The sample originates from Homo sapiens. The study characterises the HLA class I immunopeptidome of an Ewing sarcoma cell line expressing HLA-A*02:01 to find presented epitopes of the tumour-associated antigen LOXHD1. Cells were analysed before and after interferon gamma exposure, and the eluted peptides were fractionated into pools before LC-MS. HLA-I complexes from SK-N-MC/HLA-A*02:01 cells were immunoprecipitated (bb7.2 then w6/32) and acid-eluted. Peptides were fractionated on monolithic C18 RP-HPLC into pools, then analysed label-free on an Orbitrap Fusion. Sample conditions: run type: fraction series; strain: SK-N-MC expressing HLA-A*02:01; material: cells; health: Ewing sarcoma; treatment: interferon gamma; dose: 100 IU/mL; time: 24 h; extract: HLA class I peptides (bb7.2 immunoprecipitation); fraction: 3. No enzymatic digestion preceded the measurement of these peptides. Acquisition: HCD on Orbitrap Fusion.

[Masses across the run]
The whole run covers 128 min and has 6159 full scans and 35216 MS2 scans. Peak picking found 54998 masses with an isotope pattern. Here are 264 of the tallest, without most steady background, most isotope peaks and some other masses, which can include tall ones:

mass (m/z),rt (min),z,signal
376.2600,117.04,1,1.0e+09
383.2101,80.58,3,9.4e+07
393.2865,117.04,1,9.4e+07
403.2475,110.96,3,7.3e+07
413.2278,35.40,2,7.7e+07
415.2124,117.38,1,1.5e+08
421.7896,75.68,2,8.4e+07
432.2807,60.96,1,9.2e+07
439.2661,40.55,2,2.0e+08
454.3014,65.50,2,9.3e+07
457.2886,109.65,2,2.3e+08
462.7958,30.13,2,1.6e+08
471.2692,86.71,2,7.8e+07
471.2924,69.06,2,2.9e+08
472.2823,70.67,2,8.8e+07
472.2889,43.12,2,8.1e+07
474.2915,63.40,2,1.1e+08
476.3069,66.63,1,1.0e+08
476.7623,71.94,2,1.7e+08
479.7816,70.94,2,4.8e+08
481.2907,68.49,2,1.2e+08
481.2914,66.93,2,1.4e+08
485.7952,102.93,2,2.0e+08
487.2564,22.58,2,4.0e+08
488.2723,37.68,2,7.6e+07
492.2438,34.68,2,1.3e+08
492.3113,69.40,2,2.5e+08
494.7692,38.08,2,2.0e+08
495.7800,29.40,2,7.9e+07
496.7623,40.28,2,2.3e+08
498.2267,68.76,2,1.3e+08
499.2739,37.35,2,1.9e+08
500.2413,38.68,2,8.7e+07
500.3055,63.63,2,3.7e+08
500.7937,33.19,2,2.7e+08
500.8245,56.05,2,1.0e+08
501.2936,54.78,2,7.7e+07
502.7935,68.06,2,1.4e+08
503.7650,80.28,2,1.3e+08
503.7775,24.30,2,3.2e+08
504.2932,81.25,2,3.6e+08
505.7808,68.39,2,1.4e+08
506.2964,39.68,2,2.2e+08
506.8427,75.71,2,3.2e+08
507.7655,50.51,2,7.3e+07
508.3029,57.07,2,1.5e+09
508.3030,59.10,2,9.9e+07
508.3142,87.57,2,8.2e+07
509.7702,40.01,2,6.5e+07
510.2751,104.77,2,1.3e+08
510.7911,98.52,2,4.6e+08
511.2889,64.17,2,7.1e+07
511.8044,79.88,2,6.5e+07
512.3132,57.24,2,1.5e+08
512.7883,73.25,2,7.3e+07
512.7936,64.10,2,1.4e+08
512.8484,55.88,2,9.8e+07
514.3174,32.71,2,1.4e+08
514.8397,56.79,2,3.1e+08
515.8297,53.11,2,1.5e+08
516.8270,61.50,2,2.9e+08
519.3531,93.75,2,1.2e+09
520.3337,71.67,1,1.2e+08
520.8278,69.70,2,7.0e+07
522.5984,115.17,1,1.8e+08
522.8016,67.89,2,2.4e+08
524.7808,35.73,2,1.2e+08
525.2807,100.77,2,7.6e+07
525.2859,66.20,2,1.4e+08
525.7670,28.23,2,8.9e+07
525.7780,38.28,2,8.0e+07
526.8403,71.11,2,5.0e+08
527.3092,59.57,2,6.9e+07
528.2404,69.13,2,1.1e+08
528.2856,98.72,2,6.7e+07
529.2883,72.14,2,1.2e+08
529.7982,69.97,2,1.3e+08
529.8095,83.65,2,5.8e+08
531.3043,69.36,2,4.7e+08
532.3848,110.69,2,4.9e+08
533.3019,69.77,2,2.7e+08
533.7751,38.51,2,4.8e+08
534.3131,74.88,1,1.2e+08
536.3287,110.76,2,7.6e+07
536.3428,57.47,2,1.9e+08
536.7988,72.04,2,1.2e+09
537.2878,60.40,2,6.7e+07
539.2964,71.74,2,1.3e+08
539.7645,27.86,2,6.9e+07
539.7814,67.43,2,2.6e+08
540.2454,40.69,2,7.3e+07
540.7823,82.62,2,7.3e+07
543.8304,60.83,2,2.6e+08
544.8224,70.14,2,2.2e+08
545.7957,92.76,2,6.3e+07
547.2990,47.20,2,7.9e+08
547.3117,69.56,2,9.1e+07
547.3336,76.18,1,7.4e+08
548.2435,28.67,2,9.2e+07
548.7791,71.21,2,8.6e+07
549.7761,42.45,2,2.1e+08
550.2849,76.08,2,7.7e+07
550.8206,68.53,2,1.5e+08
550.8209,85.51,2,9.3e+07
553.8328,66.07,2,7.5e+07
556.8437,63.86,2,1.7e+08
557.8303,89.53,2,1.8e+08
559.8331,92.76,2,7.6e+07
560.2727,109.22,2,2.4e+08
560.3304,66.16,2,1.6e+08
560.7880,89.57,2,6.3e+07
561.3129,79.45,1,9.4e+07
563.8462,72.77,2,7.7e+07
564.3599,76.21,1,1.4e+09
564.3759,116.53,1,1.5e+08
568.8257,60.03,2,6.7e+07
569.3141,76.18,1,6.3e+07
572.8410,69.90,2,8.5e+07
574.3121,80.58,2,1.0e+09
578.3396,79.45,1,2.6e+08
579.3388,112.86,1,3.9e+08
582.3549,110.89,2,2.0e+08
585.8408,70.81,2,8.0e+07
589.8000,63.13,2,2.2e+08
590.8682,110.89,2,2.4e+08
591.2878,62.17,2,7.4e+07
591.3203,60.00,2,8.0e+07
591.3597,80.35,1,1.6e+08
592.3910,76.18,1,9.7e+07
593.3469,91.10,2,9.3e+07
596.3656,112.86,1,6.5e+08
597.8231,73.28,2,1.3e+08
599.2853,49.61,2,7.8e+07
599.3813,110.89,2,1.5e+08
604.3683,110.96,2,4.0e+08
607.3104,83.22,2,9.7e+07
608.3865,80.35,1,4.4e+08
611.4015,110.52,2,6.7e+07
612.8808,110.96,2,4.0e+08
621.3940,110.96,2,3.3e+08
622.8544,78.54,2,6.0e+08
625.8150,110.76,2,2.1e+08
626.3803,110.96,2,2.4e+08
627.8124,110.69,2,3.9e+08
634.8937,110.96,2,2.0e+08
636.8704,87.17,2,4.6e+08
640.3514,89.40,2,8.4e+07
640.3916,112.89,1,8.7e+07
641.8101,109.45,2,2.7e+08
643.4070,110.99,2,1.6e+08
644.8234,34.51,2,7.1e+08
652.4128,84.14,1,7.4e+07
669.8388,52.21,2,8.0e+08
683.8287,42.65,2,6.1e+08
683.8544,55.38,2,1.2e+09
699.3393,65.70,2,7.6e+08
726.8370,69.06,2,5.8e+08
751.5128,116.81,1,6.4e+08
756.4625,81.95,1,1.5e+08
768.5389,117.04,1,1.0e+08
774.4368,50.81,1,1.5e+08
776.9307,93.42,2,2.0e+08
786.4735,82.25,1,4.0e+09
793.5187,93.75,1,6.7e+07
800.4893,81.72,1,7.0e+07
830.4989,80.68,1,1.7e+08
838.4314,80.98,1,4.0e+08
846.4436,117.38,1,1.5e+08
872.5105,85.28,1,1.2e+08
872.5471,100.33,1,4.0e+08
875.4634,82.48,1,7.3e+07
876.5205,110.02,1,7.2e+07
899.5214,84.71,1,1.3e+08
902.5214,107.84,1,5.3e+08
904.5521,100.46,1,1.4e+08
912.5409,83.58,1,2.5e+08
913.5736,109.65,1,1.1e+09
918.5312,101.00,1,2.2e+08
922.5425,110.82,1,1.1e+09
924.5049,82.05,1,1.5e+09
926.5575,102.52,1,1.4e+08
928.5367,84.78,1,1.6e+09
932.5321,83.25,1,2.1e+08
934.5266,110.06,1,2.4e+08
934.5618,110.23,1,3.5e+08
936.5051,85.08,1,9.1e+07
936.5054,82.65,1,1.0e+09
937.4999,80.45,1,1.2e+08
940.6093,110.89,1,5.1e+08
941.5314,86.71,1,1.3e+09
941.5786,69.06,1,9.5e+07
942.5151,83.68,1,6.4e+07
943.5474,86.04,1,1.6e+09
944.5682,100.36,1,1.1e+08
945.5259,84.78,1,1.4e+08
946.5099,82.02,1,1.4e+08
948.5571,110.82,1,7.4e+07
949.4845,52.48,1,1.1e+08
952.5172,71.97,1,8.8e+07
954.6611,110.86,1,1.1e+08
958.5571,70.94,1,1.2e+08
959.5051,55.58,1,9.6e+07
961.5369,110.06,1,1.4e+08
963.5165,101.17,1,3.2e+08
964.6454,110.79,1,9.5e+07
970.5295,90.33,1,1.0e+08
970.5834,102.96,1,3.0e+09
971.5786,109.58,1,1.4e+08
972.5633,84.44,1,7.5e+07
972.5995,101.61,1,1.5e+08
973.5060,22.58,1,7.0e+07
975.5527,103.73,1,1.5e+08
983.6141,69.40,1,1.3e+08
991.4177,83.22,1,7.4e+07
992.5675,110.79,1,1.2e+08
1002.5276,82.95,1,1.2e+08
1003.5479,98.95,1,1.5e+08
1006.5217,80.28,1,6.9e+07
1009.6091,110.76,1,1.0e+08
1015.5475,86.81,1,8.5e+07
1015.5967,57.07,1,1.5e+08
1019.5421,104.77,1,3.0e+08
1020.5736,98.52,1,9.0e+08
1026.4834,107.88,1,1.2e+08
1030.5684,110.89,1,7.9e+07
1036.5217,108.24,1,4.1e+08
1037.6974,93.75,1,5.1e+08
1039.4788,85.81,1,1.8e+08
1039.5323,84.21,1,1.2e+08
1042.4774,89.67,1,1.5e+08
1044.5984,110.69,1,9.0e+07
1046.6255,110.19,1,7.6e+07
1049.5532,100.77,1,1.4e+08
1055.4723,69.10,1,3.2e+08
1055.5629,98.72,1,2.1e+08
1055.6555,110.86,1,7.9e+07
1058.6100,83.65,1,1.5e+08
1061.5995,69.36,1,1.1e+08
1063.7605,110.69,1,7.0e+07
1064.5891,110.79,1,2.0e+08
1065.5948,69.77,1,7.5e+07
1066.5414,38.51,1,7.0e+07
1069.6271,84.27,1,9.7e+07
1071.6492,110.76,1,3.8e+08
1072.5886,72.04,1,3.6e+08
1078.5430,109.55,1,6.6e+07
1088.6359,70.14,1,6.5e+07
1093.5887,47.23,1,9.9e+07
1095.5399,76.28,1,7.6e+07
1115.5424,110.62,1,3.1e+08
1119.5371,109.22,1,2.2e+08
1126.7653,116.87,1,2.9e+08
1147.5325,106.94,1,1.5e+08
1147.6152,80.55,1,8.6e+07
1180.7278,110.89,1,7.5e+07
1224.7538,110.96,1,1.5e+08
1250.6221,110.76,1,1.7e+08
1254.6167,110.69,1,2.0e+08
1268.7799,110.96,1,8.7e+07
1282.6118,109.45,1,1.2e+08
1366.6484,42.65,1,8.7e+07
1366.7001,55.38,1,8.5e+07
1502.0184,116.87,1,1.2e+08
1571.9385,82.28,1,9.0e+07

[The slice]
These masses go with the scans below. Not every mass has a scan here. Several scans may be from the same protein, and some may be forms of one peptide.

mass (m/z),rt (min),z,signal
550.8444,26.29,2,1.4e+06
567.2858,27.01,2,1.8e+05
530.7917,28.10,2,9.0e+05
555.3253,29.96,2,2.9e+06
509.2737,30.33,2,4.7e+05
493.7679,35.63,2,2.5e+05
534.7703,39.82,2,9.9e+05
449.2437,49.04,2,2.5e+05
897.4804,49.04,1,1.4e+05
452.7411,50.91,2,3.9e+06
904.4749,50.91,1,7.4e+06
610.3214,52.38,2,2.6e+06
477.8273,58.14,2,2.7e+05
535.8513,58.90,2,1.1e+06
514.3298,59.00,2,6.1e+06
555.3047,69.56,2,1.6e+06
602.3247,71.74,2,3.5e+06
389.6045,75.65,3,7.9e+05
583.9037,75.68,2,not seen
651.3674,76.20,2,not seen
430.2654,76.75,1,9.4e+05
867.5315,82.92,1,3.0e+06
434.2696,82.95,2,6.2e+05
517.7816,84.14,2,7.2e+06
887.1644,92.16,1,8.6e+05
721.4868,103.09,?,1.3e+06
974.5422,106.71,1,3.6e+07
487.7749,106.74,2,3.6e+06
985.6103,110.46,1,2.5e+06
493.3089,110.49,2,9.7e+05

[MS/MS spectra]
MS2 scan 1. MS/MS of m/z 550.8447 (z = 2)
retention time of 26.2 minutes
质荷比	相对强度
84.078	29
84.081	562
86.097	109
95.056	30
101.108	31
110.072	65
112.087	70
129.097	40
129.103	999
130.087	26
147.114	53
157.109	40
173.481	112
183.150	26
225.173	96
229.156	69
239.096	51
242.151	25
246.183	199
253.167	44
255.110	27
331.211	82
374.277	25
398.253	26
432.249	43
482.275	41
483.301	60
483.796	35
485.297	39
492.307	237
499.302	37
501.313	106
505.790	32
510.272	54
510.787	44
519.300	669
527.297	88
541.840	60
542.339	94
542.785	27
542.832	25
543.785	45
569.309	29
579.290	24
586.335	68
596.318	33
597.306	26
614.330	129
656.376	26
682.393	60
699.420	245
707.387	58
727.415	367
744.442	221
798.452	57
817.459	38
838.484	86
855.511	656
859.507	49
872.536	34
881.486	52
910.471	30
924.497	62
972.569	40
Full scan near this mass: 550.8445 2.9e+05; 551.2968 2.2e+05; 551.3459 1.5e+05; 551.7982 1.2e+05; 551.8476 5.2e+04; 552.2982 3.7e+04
Sequence: RLQESLKKV (almost certain)
Annotation: 246.183 [y2]; 374.277 [y3]; 398.253 [b3]; 527.297 [b4]; 614.330 [b5]; 727.415 [b6]; 855.511 [b7]; 492.307 [b8^2]; 229.156 [y2-NH3]; 253.167 [b2-NH3]; 510.272 [b4-NH3]; 596.318 [b5-H2O]; 597.306 [b5-NH3]; 838.484 [b7-NH3]; 483.301 [b8-H2O^2]; 483.796 [b8-NH3^2]; 499.302 [a4]; 586.335 [a5]; 699.420 [a6]; 541.840 [parent-H2O^2]; 542.339 [parent-NH3^2]; 84.081 [immonium K-NH3]; 86.097 [immonium L/I]; 101.108 [immonium K]; 112.087 [immonium R-NH3]

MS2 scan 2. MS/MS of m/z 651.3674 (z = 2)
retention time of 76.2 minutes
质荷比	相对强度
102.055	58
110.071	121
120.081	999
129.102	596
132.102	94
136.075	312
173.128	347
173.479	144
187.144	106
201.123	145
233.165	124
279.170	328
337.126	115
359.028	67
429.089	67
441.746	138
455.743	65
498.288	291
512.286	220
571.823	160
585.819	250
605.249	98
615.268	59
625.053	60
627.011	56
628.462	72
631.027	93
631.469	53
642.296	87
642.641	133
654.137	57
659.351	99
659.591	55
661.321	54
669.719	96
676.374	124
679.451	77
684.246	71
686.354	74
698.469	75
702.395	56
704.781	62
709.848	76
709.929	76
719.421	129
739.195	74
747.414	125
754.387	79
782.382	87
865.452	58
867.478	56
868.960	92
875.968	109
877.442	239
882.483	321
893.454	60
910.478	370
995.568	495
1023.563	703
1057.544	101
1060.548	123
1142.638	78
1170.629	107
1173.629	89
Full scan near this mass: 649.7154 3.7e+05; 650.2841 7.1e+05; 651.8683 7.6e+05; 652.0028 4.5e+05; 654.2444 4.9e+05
Sequence: KLYRDAYLFL (almost certain)
Annotation: 132.102 [y1]; 279.170 [y2]; 1060.548 [y8]; 1173.629 [y9]; 676.374 [b5]; 747.414 [b6]; 910.478 [b7]; 455.743 [b7^2]; 1023.563 [b8]; 512.286 [b8^2]; 1170.629 [b9]; 585.819 [b9^2]; 659.351 [b5-NH3]; 893.454 [b7-NH3]; 719.421 [a6]; 882.483 [a7]; 995.568 [a8]; 1142.638 [a9]; 120.081 [immonium F]; 136.075 [immonium Y]

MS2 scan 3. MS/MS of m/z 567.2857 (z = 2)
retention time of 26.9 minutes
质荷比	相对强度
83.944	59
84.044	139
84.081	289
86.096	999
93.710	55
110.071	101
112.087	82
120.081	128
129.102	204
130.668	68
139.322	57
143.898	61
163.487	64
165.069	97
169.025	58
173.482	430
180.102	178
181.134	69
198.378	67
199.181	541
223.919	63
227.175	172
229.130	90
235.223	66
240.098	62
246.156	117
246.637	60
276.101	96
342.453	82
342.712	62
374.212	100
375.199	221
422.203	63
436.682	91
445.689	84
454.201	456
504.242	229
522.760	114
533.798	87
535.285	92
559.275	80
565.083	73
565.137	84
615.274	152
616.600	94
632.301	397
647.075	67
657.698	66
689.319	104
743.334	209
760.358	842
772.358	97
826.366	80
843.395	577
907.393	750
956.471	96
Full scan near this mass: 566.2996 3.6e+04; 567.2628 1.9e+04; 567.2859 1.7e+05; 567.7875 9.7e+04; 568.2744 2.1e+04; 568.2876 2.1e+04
Sequence: LLM(+15.99)QQEERA (almost certain)
Annotation: 246.156 [y2]; 375.199 [y3]; 504.242 [y4]; 632.301 [y5]; 760.358 [y6]; 907.393 [y7]; 454.201 [y7^2]; 227.175 [b2]; 374.212 [b3]; 522.760 [b8^2]; 229.130 [y2-NH3]; 615.274 [y5-NH3]; 743.334 [y6-NH3]; 843.395 [y7-CH4SO]; 422.203 [y7-CH4SO^2]; 445.689 [y7-NH3^2]; 199.181 [a2]; 535.285 [parent-CH4SO^2]; 276.101 [internal M(+15.99)Q]; 84.044 [immonium E-H2O]; 86.096 [immonium L/I]; 112.087 [immonium R-NH3]

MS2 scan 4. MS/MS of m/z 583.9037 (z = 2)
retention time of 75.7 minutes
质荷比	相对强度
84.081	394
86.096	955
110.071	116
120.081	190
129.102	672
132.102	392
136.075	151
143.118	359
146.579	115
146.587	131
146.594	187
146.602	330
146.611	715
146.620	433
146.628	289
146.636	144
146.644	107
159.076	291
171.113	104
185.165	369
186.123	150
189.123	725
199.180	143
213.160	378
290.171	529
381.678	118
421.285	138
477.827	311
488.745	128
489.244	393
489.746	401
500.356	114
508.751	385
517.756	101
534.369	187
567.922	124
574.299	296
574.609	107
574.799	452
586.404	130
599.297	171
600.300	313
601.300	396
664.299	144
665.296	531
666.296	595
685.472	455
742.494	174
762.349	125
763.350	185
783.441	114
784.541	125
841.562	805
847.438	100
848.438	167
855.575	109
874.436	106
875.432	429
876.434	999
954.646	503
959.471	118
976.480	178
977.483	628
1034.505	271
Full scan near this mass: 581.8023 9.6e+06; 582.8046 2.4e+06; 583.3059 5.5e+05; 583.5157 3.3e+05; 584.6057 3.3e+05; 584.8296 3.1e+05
Sequence: VLIGVGKLLRV (almost certain)
Annotation: 500.356 [y4]; 685.472 [y6]; 784.541 [y7]; 841.562 [y8]; 421.285 [y8^2]; 954.646 [y9]; 477.827 [y9^2]; 534.369 [y10^2]; 213.160 [b2]; 185.165 [a2]; 84.081 [immonium K-NH3]; 86.096 [immonium L/I]

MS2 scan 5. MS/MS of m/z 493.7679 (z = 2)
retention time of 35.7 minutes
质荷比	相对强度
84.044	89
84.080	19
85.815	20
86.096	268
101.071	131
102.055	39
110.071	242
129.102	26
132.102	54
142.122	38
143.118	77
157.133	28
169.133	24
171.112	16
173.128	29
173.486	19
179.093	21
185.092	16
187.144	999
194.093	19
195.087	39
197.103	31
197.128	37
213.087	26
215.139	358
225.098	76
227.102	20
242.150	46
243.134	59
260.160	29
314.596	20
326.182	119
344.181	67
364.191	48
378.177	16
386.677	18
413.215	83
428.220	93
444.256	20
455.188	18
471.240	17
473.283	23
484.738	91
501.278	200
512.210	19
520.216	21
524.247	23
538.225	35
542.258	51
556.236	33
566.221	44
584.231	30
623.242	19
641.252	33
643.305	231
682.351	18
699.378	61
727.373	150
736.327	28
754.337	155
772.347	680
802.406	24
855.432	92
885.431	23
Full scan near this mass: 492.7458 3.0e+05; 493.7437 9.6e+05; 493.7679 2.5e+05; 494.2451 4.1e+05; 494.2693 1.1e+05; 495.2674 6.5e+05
Sequence: RLSSGPEQI (almost certain)
Annotation: 132.102 [y1]; 260.160 [y2]; 444.256 [b4]; 501.278 [b5]; 727.373 [b7]; 364.191 [b7^2]; 855.432 [b8]; 428.220 [b8^2]; 242.150 [y2-H2O]; 243.134 [y2-NH3]; 473.283 [a5]; 699.378 [a7]; 84.044 [immonium E-H2O]; 86.096 [immonium L/I]; 101.071 [immonium Q]; 102.055 [immonium E]
Probable second peptide in the scan: TLETESHGL (2+, m/z 493.74): 215.139 [b2]; 326.182 [y3]; 344.181 [b3]; 413.215 [y4]; 542.258 [y5]; 643.305 [y6]; 772.347 [y7]; 885.431 [y8]

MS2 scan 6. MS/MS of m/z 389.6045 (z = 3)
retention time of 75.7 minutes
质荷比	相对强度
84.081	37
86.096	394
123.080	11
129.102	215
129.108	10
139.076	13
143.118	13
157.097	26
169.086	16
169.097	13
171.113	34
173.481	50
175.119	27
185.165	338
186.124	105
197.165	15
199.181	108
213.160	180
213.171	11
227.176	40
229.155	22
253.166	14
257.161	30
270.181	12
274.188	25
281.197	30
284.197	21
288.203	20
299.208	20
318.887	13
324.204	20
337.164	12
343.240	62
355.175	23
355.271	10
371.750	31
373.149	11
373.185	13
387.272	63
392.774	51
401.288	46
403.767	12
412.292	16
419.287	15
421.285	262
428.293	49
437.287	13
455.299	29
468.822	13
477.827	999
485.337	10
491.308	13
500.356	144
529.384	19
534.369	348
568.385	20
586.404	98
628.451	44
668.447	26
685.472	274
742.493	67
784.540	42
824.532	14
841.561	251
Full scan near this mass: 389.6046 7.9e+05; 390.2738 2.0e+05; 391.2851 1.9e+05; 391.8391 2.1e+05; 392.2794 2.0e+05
The same neutral mass as scan 4, in a different charge state and at about the same time. The peaks in common include scan 4's b2, y4, y6, y7, y8, y8^2, y9^2 and y10^2.
Sequence: VLIGVGKLLRV (almost certain)
Annotation: 274.188 [y2]; 387.272 [y3]; 500.356 [y4]; 628.451 [y5]; 685.472 [y6]; 343.240 [y6^2]; 784.540 [y7]; 392.774 [y7^2]; 841.561 [y8]; 421.285 [y8^2]; 477.827 [y9^2]; 318.887 [y9^3]; 534.369 [y10^2]; 213.160 [b2]; 257.161 [y2-NH3]; 668.447 [y6-NH3]; 824.532 [y8-NH3]; 185.165 [a2]; 129.102 [internal GV-CO]; 143.118 [internal IG-CO]; 157.097 [internal GV]; 171.113 [internal IG]; 186.124 [internal GK]; 199.181 [internal LI-CO]; 227.176 [internal LI]; 270.181 [internal IGV]; 284.197 [internal LIG]; 299.208 [internal GKL]; 355.271 [internal KLL]; 412.292 [internal GKLL]; 84.081 [immonium K-NH3]; 86.096 [immonium L/I]

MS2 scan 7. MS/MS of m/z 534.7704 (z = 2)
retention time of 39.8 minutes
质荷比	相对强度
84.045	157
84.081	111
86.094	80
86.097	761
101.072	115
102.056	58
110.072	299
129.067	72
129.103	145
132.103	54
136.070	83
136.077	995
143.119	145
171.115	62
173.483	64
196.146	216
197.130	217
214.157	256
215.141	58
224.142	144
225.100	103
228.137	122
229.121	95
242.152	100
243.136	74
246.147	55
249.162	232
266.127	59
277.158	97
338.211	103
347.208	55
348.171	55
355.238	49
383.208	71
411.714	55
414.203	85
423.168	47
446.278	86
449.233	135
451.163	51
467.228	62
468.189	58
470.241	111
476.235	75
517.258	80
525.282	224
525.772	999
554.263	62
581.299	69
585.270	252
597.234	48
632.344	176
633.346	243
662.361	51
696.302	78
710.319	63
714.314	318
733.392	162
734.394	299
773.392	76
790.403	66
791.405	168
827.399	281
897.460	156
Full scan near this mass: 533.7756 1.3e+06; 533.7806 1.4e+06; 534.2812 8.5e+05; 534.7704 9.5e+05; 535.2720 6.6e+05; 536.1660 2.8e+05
Sequence: QLLEDSHQV (almost certain)
Annotation: 246.147 [y2]; 383.208 [y3]; 470.241 [y4]; 585.270 [y5]; 714.314 [y6]; 827.399 [y7]; 414.203 [y7^2]; 242.152 [b2]; 355.238 [b3]; 476.235 [b8^2]; 228.137 [y2-H2O]; 229.121 [y2-NH3]; 696.302 [y6-H2O]; 224.142 [b2-H2O]; 338.211 [b3-NH3]; 581.299 [b5-H2O]; 467.228 [b8-H2O^2]; 101.072 [a1]; 214.157 [a2]; 525.772 [parent-H2O^2]; 215.141 [internal LE-CO]; 225.100 [internal SH]; 243.136 [internal LE]; 266.127 [internal HQ]; 468.189 [internal DSHQ]; 84.045 [immonium E-H2O]; 86.097 [immonium L/I]; 102.056 [immonium E]; 110.072 [immonium H]

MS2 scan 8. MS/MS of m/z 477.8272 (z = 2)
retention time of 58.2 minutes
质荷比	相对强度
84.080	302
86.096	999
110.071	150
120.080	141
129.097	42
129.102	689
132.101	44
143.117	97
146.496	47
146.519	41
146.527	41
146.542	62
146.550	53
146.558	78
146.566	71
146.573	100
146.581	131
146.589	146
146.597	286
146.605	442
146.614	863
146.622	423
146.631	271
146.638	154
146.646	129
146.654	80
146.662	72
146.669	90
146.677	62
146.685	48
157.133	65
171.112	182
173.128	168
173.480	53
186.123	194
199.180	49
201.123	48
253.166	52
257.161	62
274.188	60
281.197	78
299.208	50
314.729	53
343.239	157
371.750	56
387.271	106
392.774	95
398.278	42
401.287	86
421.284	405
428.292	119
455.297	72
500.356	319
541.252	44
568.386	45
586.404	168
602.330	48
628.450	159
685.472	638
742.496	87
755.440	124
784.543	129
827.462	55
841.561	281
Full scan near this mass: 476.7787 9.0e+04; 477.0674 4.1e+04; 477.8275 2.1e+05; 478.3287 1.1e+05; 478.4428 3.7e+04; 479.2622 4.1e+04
Against scan 6, this peptide measures about 212.15 Da lighter. Shared peaks include scan 6's y4, y5, y6, y6^2, y7, y7^2, y8 and y8^2.
Sequence: IGVGKLLRV (almost certain)
Annotation: 274.188 [y2]; 387.271 [y3]; 500.356 [y4]; 628.450 [y5]; 314.729 [y5^2]; 685.472 [y6]; 343.239 [y6^2]; 784.543 [y7]; 392.774 [y7^2]; 841.561 [y8]; 421.284 [y8^2]; 171.112 [b2]; 455.297 [b5]; 568.386 [b6]; 257.161 [y2-NH3]; 143.117 [a2]; 299.208 [internal GKL]; 398.278 [internal VGKL]; 84.080 [immonium K-NH3]; 86.096 [immonium L/I]

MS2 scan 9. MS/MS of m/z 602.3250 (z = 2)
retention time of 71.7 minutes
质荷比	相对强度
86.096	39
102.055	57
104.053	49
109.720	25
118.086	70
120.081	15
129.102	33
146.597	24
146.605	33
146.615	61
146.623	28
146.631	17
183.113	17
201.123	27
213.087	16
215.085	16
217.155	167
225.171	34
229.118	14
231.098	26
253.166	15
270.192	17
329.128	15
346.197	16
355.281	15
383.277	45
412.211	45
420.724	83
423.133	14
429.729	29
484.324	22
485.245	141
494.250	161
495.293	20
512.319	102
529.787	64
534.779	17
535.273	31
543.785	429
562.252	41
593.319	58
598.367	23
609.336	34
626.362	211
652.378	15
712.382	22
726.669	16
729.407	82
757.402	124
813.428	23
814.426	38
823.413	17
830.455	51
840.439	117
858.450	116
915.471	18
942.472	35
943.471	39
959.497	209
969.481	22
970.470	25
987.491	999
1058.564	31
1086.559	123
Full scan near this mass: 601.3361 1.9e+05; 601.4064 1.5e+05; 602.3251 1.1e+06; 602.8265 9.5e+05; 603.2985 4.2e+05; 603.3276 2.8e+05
Sequence: RLLENMTEVV (almost certain)
Annotation: 118.086 [y1]; 217.155 [y2]; 346.197 [y3]; 270.192 [b2]; 383.277 [b3]; 512.319 [b4]; 626.362 [b5]; 757.402 [b6]; 858.450 [b7]; 429.729 [b7^2]; 987.491 [b8]; 494.250 [b8^2]; 1086.559 [b9]; 543.785 [b9^2]; 253.166 [b2-NH3]; 495.293 [b4-NH3]; 609.336 [b5-NH3]; 840.439 [b7-H2O]; 420.724 [b7-H2O^2]; 969.481 [b8-H2O]; 970.470 [b8-NH3]; 485.245 [b8-H2O^2]; 534.779 [b9-H2O^2]; 535.273 [b9-NH3^2]; 355.281 [a3]; 484.324 [a4]; 598.367 [a5]; 729.407 [a6]; 830.455 [a7]; 959.497 [a8]; 1058.564 [a9]; 593.319 [parent-H2O^2]; 201.123 [internal EV-CO]; 213.087 [internal TE-H2O]; 229.118 [internal EV]; 231.098 [internal TE]; 86.096 [immonium L/I]; 102.055 [immonium E]; 104.053 [immonium M]

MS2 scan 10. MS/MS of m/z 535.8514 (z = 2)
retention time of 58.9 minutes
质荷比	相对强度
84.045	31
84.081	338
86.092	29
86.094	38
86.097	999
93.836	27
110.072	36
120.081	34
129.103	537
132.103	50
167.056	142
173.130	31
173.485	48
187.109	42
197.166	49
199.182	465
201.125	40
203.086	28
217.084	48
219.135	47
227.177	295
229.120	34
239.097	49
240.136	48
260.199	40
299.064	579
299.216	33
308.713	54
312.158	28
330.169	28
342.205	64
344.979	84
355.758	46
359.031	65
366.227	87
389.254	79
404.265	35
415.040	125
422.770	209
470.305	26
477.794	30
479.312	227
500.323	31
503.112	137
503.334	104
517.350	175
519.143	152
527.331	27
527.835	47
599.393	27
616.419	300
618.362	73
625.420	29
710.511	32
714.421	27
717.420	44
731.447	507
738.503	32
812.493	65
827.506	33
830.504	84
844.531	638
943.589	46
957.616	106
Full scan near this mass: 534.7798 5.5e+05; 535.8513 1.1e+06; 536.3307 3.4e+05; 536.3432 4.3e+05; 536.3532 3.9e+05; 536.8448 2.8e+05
Sequence: ILLDVKTRL (almost certain)
Annotation: 132.103 [y1]; 389.254 [y3]; 517.350 [y4]; 616.419 [y5]; 308.713 [y5^2]; 731.447 [y6]; 366.227 [y6^2]; 844.531 [y7]; 422.770 [y7^2]; 957.616 [y8]; 479.312 [y8^2]; 227.177 [b2]; 470.305 [b8^2]; 500.323 [y4-NH3]; 599.393 [y5-NH3]; 714.421 [y6-NH3]; 827.506 [y7-NH3]; 199.182 [a2]; 201.125 [internal LD-CO]; 229.120 [internal LD]; 342.205 [internal LLD]; 84.081 [immonium K-NH3]; 86.097 [immonium L/I]
Probable second peptide in the scan: KLISELQKL (2+, m/z 536.34): 260.199 [y2]; 717.420 [y6]; 812.493 [b7]; 830.504 [y7]; 943.589 [y8]

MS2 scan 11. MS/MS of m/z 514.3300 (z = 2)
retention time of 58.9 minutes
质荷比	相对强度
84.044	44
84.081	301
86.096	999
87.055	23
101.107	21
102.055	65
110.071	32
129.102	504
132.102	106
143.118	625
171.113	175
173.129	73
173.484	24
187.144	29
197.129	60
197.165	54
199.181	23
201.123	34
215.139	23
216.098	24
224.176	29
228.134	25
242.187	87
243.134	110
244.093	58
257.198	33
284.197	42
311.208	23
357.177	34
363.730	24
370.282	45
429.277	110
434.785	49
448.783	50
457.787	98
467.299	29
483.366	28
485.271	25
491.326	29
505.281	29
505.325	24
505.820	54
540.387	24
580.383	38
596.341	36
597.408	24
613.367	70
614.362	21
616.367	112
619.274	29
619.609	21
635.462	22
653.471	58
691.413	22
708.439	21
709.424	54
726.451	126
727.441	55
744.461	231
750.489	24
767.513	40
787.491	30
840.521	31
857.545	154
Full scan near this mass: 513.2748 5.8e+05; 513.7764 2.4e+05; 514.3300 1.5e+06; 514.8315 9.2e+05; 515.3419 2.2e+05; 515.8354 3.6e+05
Sequence: GLLKKLNEL (almost certain)
Annotation: 132.102 [y1]; 616.367 [y5]; 744.461 [y6]; 857.545 [y7]; 429.277 [y7^2]; 171.113 [b2]; 284.197 [b3]; 540.387 [b5]; 653.471 [b6]; 767.513 [b7]; 448.783 [b8^2]; 243.134 [y2-H2O]; 357.177 [y3-H2O]; 726.451 [y6-H2O]; 727.441 [y6-NH3]; 363.730 [y6-H2O^2]; 840.521 [y7-NH3]; 635.462 [b6-H2O]; 750.489 [b7-NH3]; 143.118 [a2]; 505.325 [parent-H2O^2]; 505.820 [parent-NH3^2]; 216.098 [internal NE-CO]; 228.134 [internal LN]; 242.187 [internal LK]; 244.093 [internal NE]; 257.198 [internal KK]; 370.282 [internal LKK]; 483.366 [internal LLKK]; 485.271 [internal KLNE]; 84.044 [immonium E-H2O]; 84.081 [immonium K-NH3]; 86.096 [immonium L/I]; 87.055 [immonium N]; 101.107 [immonium K]; 102.055 [immonium E]

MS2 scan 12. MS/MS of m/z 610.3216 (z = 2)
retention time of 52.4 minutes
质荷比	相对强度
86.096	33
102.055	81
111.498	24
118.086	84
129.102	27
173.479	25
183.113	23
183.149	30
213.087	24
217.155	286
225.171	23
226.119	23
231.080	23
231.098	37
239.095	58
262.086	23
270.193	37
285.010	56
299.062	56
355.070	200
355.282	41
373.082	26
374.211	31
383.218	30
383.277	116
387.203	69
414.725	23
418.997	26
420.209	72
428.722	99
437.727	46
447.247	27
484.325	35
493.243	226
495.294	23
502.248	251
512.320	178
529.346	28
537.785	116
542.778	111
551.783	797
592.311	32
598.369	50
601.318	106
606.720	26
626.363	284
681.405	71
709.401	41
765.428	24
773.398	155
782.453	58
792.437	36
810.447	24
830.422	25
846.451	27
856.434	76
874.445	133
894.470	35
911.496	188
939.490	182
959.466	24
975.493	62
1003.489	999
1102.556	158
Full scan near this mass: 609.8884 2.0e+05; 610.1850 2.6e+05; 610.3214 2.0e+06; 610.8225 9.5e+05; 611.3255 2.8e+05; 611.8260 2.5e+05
Against scan 9, this peptide measures about 15.99 Da heavier. Recurring here: scan 9's b2, b3, b4, b5, y1 and y2. Moved by the same mass, divided by the ion's charge: that scan's b6 to 773.398, b7 to 874.445, b7^2 to 437.727, b8 to 1003.489, b8^2 to 502.248.
Sequence: RLLENM(+15.99)TEVV (almost certain)
Annotation: 118.086 [y1]; 217.155 [y2]; 447.247 [y4]; 270.193 [b2]; 383.277 [b3]; 512.320 [b4]; 626.363 [b5]; 773.398 [b6]; 387.203 [b6^2]; 874.445 [b7]; 437.727 [b7^2]; 1003.489 [b8]; 502.248 [b8^2]; 1102.556 [b9]; 551.783 [b9^2]; 495.294 [b4-NH3]; 709.401 [b6-CH4SO]; 810.447 [b7-CH4SO]; 856.434 [b7-H2O]; 428.722 [b7-H2O^2]; 939.490 [b8-CH4SO]; 493.243 [b8-H2O^2]; 542.778 [b9-H2O^2]; 355.282 [a3]; 484.325 [a4]; 598.369 [a5]; 846.451 [a7]; 975.493 [a8]; 601.318 [parent-H2O^2]; 213.087 [internal TE-H2O]; 231.098 [internal TE]; 262.086 [internal NM(+15.99)]; 86.096 [immonium L/I]; 102.055 [immonium E]

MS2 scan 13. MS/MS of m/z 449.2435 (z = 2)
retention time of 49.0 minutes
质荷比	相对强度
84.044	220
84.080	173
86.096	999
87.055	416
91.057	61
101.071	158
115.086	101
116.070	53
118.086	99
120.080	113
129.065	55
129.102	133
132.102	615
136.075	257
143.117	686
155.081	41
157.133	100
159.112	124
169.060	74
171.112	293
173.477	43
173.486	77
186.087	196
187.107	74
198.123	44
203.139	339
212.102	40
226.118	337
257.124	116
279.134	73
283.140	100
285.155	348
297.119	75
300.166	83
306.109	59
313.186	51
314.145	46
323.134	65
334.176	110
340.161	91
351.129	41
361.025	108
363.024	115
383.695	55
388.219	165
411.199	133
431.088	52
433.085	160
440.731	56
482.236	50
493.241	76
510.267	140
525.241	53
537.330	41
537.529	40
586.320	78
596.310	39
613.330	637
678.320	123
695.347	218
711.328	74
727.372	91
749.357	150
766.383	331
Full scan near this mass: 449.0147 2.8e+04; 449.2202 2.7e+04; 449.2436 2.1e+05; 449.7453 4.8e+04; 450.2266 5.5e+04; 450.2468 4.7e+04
Sequence: GLNPQGQAL (almost certain)
Annotation: 132.102 [y1]; 203.139 [y2]; 388.219 [y4]; 613.330 [y6]; 727.372 [y7]; 171.112 [b2]; 285.155 [b3]; 510.267 [b5]; 695.347 [b7]; 766.383 [b8]; 313.186 [y3-H2O]; 493.241 [b5-NH3]; 678.320 [b7-NH3]; 749.357 [b8-NH3]; 143.117 [a2]; 440.731 [parent-NH3^2]; 186.087 [internal QG]; 198.123 [internal PQ-CO]; 212.102 [internal NP]; 226.118 [internal PQ]; 257.124 [internal GQA]; 283.140 [internal PQG]; 314.145 [internal QGQ]; 340.161 [internal NPQ]; 411.199 [internal PQGQ]; 482.236 [internal PQGQA]; 84.044 [immonium Q-NH3]; 86.096 [immonium L/I]; 87.055 [immonium N]; 101.071 [immonium Q]

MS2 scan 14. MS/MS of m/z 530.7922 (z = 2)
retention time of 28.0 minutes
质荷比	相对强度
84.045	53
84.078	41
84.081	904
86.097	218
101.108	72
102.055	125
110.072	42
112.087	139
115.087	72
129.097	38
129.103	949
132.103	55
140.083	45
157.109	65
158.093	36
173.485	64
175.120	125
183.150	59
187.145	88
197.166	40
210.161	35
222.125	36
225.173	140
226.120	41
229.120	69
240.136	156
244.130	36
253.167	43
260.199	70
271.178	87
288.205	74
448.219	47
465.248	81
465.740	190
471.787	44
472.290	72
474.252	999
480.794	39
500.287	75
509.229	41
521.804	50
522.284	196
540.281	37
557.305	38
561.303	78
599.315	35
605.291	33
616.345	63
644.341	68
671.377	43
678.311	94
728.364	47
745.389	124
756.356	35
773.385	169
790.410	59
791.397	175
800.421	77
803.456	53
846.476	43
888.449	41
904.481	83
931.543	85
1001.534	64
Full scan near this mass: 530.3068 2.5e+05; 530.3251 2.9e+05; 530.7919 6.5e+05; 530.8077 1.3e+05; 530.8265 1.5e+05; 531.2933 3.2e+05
Sequence: no confident match

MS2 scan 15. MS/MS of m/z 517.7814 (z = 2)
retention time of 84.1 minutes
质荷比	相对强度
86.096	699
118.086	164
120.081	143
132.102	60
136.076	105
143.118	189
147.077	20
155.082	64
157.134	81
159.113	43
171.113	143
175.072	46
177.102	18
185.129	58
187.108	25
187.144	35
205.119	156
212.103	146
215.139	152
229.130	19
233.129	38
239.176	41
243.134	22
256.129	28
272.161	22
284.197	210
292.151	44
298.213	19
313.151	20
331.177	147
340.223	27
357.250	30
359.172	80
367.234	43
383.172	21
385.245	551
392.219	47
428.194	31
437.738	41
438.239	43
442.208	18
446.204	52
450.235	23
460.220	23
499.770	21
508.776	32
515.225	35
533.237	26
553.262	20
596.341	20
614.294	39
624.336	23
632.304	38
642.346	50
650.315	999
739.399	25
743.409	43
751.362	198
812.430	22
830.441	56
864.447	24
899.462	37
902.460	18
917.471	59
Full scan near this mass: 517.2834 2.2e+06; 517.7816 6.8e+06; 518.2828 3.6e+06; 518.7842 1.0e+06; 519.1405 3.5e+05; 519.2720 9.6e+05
Sequence: GLITPGGFSSV (almost certain)
Annotation: 118.086 [y1]; 205.119 [y2]; 292.151 [y3]; 553.262 [y6]; 650.315 [y7]; 751.362 [y8]; 864.447 [y9]; 171.113 [b2]; 284.197 [b3]; 385.245 [b4]; 596.341 [b7]; 743.409 [b8]; 830.441 [b9]; 917.471 [b10]; 187.108 [y2-H2O]; 632.304 [y7-H2O]; 367.234 [b4-H2O]; 812.430 [b9-H2O]; 899.462 [b10-H2O]; 143.118 [a2]; 357.250 [a4]; 508.776 [parent-H2O^2]; 147.077 [internal SS-CO]; 155.082 [internal PG]; 175.072 [internal SS]; 187.144 [internal IT-CO]; 212.103 [internal PGG]; 215.139 [internal IT]; 256.129 [internal TPG]; 313.151 [internal TPGG]; 359.172 [internal PGGF]; 446.204 [internal PGGFS]; 533.237 [internal PGGFSS]; 86.096 [immonium L/I]; 120.081 [immonium F]
Probable second peptide in the scan: ALLETNPYL (2+, m/z 517.28): 132.102 [y1]; 185.129 [b2]; 298.213 [b3]; 392.219 [y3]; 642.346 [b6]; 739.399 [b7]; 902.460 [b8]

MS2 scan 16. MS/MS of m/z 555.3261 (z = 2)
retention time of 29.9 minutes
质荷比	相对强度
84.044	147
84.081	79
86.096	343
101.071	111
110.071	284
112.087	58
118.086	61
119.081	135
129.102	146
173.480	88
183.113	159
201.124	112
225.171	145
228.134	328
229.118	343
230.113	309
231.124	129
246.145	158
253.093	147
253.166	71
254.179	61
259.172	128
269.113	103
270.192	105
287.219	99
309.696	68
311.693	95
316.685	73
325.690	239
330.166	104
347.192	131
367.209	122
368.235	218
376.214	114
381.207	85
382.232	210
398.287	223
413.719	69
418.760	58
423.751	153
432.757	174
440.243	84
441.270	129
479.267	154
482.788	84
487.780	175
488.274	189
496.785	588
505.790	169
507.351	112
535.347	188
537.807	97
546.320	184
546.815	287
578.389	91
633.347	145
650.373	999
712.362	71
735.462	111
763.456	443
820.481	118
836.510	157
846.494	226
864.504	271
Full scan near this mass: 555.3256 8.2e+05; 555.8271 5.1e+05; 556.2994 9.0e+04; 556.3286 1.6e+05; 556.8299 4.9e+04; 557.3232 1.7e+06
Sequence: RLKHDITQV (almost certain)
Annotation: 118.086 [y1]; 246.145 [y2]; 347.192 [y3]; 712.362 [y6]; 270.192 [b2]; 398.287 [b3]; 535.347 [b4]; 650.373 [b5]; 325.690 [b5^2]; 763.456 [b6]; 382.232 [b6^2]; 864.504 [b7]; 432.757 [b7^2]; 496.785 [b8^2]; 228.134 [y2-H2O]; 229.118 [y2-NH3]; 330.166 [y3-NH3]; 253.166 [b2-NH3]; 259.172 [b4-H2O^2]; 633.347 [b5-NH3]; 316.685 [b5-H2O^2]; 846.494 [b7-H2O]; 423.751 [b7-H2O^2]; 487.780 [b8-H2O^2]; 488.274 [b8-NH3^2]; 507.351 [a4]; 735.462 [a6]; 836.510 [a7]; 546.320 [parent-H2O^2]; 546.815 [parent-NH3^2]; 230.113 [internal TQ]; 253.093 [internal HD]; 84.044 [immonium Q-NH3]; 84.081 [immonium K-NH3]; 86.096 [immonium L/I]; 101.071 [immonium Q]; 110.071 [immonium H]; 112.087 [immonium R-NH3]

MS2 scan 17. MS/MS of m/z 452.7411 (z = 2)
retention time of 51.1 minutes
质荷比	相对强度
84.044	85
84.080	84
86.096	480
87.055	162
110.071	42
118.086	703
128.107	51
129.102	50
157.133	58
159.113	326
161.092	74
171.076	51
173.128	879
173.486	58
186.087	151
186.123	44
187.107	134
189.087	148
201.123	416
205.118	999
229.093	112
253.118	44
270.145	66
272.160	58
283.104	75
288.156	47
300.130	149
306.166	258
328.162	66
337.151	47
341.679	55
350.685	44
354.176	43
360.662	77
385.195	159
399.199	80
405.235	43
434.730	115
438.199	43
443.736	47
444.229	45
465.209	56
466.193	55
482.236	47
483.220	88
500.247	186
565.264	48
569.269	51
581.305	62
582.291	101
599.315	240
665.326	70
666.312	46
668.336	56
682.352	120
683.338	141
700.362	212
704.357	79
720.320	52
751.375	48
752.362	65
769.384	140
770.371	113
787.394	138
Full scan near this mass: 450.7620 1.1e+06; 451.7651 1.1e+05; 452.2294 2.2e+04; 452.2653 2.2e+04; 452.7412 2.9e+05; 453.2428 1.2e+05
Sequence: SLANNVTSV (almost certain)
Annotation: 118.086 [y1]; 205.118 [y2]; 306.166 [y3]; 405.235 [y4]; 704.357 [y7]; 201.123 [b2]; 272.160 [b3]; 500.247 [b5]; 599.315 [b6]; 700.362 [b7]; 787.394 [b8]; 187.107 [y2-H2O]; 288.156 [y3-H2O]; 482.236 [b5-H2O]; 483.220 [b5-NH3]; 581.305 [b6-H2O]; 582.291 [b6-NH3]; 682.352 [b7-H2O]; 683.338 [b7-NH3]; 769.384 [b8-H2O]; 770.371 [b8-NH3]; 173.128 [a2]; 443.736 [parent-H2O^2]; 444.229 [parent-NH3^2]; 161.092 [internal TS-CO]; 171.076 [internal TS-H2O]; 186.087 [internal AN]; 189.087 [internal TS]; 229.093 [internal NN]; 300.130 [internal ANN]; 328.162 [internal NNV]; 399.199 [internal ANNV]; 86.096 [immonium L/I]; 87.055 [immonium N]

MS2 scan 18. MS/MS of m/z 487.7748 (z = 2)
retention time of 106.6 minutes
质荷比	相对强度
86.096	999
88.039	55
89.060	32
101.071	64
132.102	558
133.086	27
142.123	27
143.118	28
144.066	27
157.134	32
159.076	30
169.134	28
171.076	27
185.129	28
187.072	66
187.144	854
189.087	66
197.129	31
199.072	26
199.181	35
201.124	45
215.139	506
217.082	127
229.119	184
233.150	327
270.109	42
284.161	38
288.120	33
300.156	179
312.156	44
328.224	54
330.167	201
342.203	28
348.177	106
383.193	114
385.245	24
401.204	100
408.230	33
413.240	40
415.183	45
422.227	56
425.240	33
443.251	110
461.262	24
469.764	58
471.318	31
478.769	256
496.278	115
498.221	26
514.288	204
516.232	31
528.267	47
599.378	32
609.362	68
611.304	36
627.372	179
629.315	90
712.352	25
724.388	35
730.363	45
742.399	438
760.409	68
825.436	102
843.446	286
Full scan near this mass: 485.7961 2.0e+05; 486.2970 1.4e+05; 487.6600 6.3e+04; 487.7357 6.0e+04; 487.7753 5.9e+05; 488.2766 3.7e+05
Sequence: TLIDALDTL (almost certain)
Annotation: 132.102 [y1]; 233.150 [y2]; 348.177 [y3]; 461.262 [y4]; 760.409 [y7]; 215.139 [b2]; 328.224 [b3]; 443.251 [b4]; 514.288 [b5]; 627.372 [b6]; 742.399 [b7]; 843.446 [b8]; 330.167 [y3-H2O]; 629.315 [y6-H2O]; 197.129 [b2-H2O]; 425.240 [b4-H2O]; 496.278 [b5-H2O]; 609.362 [b6-H2O]; 724.388 [b7-H2O]; 825.436 [b8-H2O]; 187.144 [a2]; 599.378 [a6]; 478.769 [parent-H2O^2]; 157.134 [internal AL-CO]; 159.076 [internal DA-CO]; 185.129 [internal AL]; 187.072 [internal DA]; 189.087 [internal DT-CO]; 199.072 [internal DT-H2O]; 201.124 [internal ID-CO]; 217.082 [internal DT]; 229.119 [internal ID]; 300.156 [internal IDA]; 342.203 [internal LID]; 401.204 [internal ALDT]; 413.240 [internal LIDA]; 415.183 [internal DALD]; 86.096 [immonium L/I]; 88.039 [immonium D]

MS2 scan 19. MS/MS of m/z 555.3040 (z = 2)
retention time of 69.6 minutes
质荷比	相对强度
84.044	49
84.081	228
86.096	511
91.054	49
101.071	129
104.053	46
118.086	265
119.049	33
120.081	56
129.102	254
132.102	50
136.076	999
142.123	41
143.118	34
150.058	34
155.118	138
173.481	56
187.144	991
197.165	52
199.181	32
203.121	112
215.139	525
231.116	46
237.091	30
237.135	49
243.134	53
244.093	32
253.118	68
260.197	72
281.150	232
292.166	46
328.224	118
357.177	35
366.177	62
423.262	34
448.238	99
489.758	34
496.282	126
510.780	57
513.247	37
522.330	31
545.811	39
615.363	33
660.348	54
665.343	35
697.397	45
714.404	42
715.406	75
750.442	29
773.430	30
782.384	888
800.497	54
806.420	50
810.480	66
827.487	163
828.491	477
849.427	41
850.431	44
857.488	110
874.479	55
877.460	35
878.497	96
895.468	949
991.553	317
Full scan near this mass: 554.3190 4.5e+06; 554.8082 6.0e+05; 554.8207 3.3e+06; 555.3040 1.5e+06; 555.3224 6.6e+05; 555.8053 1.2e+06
Sequence: TILPREFYA (almost certain)
Annotation: 253.118 [y2]; 782.384 [y6]; 895.468 [y7]; 448.238 [y7^2]; 215.139 [b2]; 328.224 [b3]; 857.488 [b7]; 510.780 [b8^2]; 877.460 [y7-H2O]; 187.144 [a2]; 84.044 [immonium E-H2O]; 86.096 [immonium L/I]; 120.081 [immonium F]; 136.076 [immonium Y]
Probable second peptide in the scan: VMQDIVYKL (2+, m/z 554.81): 132.102 [y1]; 231.116 [b2]; 260.197 [y2]; 423.262 [y3]; 522.330 [y4]; 750.442 [y6]; 878.497 [y7]

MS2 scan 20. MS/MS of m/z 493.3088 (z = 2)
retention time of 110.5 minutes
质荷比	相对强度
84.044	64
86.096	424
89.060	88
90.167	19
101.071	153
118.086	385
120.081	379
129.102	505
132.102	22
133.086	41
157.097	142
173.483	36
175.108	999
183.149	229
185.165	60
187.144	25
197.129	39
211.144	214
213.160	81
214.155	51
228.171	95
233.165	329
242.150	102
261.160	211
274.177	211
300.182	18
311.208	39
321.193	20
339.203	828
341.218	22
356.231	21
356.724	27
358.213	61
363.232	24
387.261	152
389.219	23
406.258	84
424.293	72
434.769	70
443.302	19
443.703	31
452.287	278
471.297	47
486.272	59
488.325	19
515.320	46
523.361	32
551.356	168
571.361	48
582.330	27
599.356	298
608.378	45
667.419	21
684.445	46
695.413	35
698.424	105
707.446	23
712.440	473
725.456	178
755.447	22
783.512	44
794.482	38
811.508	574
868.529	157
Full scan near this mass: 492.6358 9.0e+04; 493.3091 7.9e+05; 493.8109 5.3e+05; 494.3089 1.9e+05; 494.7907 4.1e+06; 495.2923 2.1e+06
Sequence: FLPLQIVGV (almost certain)
Annotation: 118.086 [y1]; 175.108 [y2]; 274.177 [y3]; 387.261 [y4]; 515.320 [y5]; 725.456 [y7]; 261.160 [b2]; 358.213 [b3]; 471.297 [b4]; 599.356 [b5]; 712.440 [b6]; 811.508 [b7]; 868.529 [b8]; 157.097 [y2-H2O]; 582.330 [b5-NH3]; 695.413 [b6-NH3]; 794.482 [b7-NH3]; 233.165 [a2]; 443.302 [a4]; 571.361 [a5]; 684.445 [a6]; 783.512 [a7]; 183.149 [internal LP-CO]; 185.165 [internal IV-CO]; 211.144 [internal LP]; 213.160 [internal IV]; 214.155 [internal LQ-CO]; 242.150 [internal LQ]; 339.203 [internal PLQ]; 341.218 [internal QIV]; 452.287 [internal LPLQ]; 551.356 [internal PLQIV]; 608.378 [internal PLQIVG]; 84.044 [immonium Q-NH3]; 86.096 [immonium L/I]; 101.071 [immonium Q]; 120.081 [immonium F]

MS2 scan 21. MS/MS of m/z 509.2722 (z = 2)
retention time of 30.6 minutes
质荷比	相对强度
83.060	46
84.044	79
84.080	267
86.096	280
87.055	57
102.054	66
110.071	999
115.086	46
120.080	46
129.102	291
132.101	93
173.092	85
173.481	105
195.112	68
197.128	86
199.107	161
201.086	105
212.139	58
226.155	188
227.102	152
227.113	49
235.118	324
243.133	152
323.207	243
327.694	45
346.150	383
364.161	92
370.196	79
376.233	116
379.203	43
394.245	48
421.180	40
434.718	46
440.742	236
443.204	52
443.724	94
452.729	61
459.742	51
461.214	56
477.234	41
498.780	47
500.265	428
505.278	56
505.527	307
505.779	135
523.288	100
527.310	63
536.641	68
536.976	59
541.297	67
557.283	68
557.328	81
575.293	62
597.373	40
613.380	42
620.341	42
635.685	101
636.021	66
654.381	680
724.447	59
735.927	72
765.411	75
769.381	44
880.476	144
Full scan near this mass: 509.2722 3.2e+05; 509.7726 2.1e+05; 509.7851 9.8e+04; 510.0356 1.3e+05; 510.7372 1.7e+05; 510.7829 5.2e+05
Sequence: HPEPPKAEL (almost certain)
Annotation: 132.101 [y1]; 557.328 [y5]; 654.381 [y6]; 327.694 [y6^2]; 880.476 [y8]; 440.742 [y8^2]; 235.118 [b2]; 364.161 [b3]; 461.214 [b4]; 379.203 [b7^2]; 443.724 [b8^2]; 243.133 [y2-H2O]; 765.411 [y7-H2O]; 346.150 [b3-H2O]; 443.204 [b4-H2O]; 370.196 [b7-H2O^2]; 434.718 [b8-H2O^2]; 500.265 [parent-H2O^2]; 173.092 [internal AE-CO]; 195.112 [internal PP]; 199.107 [internal PE-CO]; 201.086 [internal AE]; 226.155 [internal PK]; 227.102 [internal PE]; 323.207 [internal PPK]; 394.245 [internal PPKA]; 523.288 [internal PPKAE]; 620.341 [internal PEPPKA]; 84.044 [immonium E-H2O]; 84.080 [immonium K-NH3]; 86.096 [immonium L/I]; 102.054 [immonium E]; 110.071 [immonium H]

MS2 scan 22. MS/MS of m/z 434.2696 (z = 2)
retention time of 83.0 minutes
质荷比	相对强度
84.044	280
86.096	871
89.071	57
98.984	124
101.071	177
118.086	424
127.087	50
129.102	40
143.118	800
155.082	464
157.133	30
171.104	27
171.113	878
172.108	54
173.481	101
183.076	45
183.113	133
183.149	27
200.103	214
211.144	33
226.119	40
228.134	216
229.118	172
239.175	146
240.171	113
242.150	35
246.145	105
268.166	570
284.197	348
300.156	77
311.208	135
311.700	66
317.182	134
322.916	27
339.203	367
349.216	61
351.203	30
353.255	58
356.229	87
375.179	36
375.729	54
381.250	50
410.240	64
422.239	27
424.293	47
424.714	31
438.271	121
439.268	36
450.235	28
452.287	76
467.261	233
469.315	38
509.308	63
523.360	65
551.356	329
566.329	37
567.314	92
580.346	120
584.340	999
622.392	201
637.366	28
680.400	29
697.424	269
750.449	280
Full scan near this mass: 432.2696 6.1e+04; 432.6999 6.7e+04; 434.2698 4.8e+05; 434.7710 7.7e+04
Sequence: AVLPGLAQV (almost certain)
Annotation: 118.086 [y1]; 246.145 [y2]; 317.182 [y3]; 584.340 [y6]; 697.424 [y7]; 171.113 [b2]; 284.197 [b3]; 381.250 [b4]; 438.271 [b5]; 551.356 [b6]; 622.392 [b7]; 750.449 [b8]; 228.134 [y2-H2O]; 229.118 [y2-NH3]; 300.156 [y3-NH3]; 567.314 [y6-NH3]; 680.400 [y7-NH3]; 143.118 [a2]; 353.255 [a4]; 523.360 [a6]; 127.087 [internal PG-CO]; 155.082 [internal PG]; 172.108 [internal AQ-CO]; 183.149 [internal LP-CO]; 200.103 [internal AQ]; 211.144 [internal LP]; 242.150 [internal GLA]; 268.166 [internal LPG]; 339.203 [internal PGLA]; 467.261 [internal PGLAQ]; 84.044 [immonium Q-NH3]; 86.096 [immonium L/I]; 101.071 [immonium Q]

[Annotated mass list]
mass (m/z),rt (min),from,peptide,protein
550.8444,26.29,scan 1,RLQESLKKV,PDXDC1
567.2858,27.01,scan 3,LLM(+15.99)QQEERA,SF3B2
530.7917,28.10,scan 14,no label,-
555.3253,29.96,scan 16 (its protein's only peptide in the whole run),RLKHDITQV,ZNF655 (rests on one peptide)
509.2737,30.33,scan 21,HPEPPKAEL,SF3B2
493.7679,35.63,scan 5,RLSSGPEQI,PDXDC1
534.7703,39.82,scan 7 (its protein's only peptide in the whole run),QLLEDSHQV,ZSWIM3 (rests on one peptide)
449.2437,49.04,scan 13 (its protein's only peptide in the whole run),GLNPQGQAL,CREBBP (rests on one peptide)
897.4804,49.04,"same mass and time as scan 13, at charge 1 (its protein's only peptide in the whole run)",GLNPQGQAL,CREBBP (rests on one peptide)
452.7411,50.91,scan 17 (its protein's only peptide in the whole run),SLANNVTSV,DCBLD2 (rests on one peptide)
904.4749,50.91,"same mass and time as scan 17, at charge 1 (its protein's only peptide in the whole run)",SLANNVTSV,DCBLD2 (rests on one peptide)
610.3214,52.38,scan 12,RLLENM(+15.99)TEVV,PDXDC1
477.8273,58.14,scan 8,IGVGKLLRV,SF3B3
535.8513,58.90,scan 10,ILLDVKTRL,"KRT17 (or a close relative), a contaminant"
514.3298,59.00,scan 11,GLLKKLNEL,PDXDC1
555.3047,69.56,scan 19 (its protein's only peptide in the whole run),TILPREFYA,ZSCAN25 (rests on one peptide)
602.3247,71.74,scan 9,RLLENMTEVV,PDXDC1
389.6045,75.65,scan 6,VLIGVGKLLRV,SF3B3
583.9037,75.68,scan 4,VLIGVGKLLRV,SF3B3
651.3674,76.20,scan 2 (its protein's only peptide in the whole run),KLYRDAYLFL,ATP13A3 (rests on one peptide)
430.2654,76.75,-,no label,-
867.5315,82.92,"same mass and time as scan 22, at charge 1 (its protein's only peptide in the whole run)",AVLPGLAQV,ZHX1 (rests on one peptide)
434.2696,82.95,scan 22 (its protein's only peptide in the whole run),AVLPGLAQV,ZHX1 (rests on one peptide)
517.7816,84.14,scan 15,GLITPGGFSSV,SF3B2
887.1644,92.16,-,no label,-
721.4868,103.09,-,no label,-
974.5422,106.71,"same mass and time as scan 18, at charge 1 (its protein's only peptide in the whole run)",TLIDALDTL,EDEM2 (rests on one peptide)
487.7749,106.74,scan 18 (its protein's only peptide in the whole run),TLIDALDTL,EDEM2 (rests on one peptide)
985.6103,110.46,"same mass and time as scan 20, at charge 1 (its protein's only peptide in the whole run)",FLPLQIVGV,STS (rests on one peptide)
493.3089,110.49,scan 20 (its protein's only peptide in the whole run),FLPLQIVGV,STS (rests on one peptide)

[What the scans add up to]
- Scans 1, 5, 9, 11 and 12: 4 peptides of Pyridoxal-dependent decarboxylase domain-containing protein 1 (PDXDC1, Q6P996). These scans cover residues 366-374, 547-555, 604-613 and 734-742 of its 788 residues.
- Scans 3, 15 and 21: 3 peptides of Splicing factor 3B subunit 2 (SF3B2, Q13435). These scans cover residues 5-13, 156-164 and 744-754 of its 895 residues.
- Scans 4, 6 and 8: 2 peptides of Splicing factor 3B subunit 3 (SF3B3, Q15393). These scans cover residues 959-969 of its 1217 residues.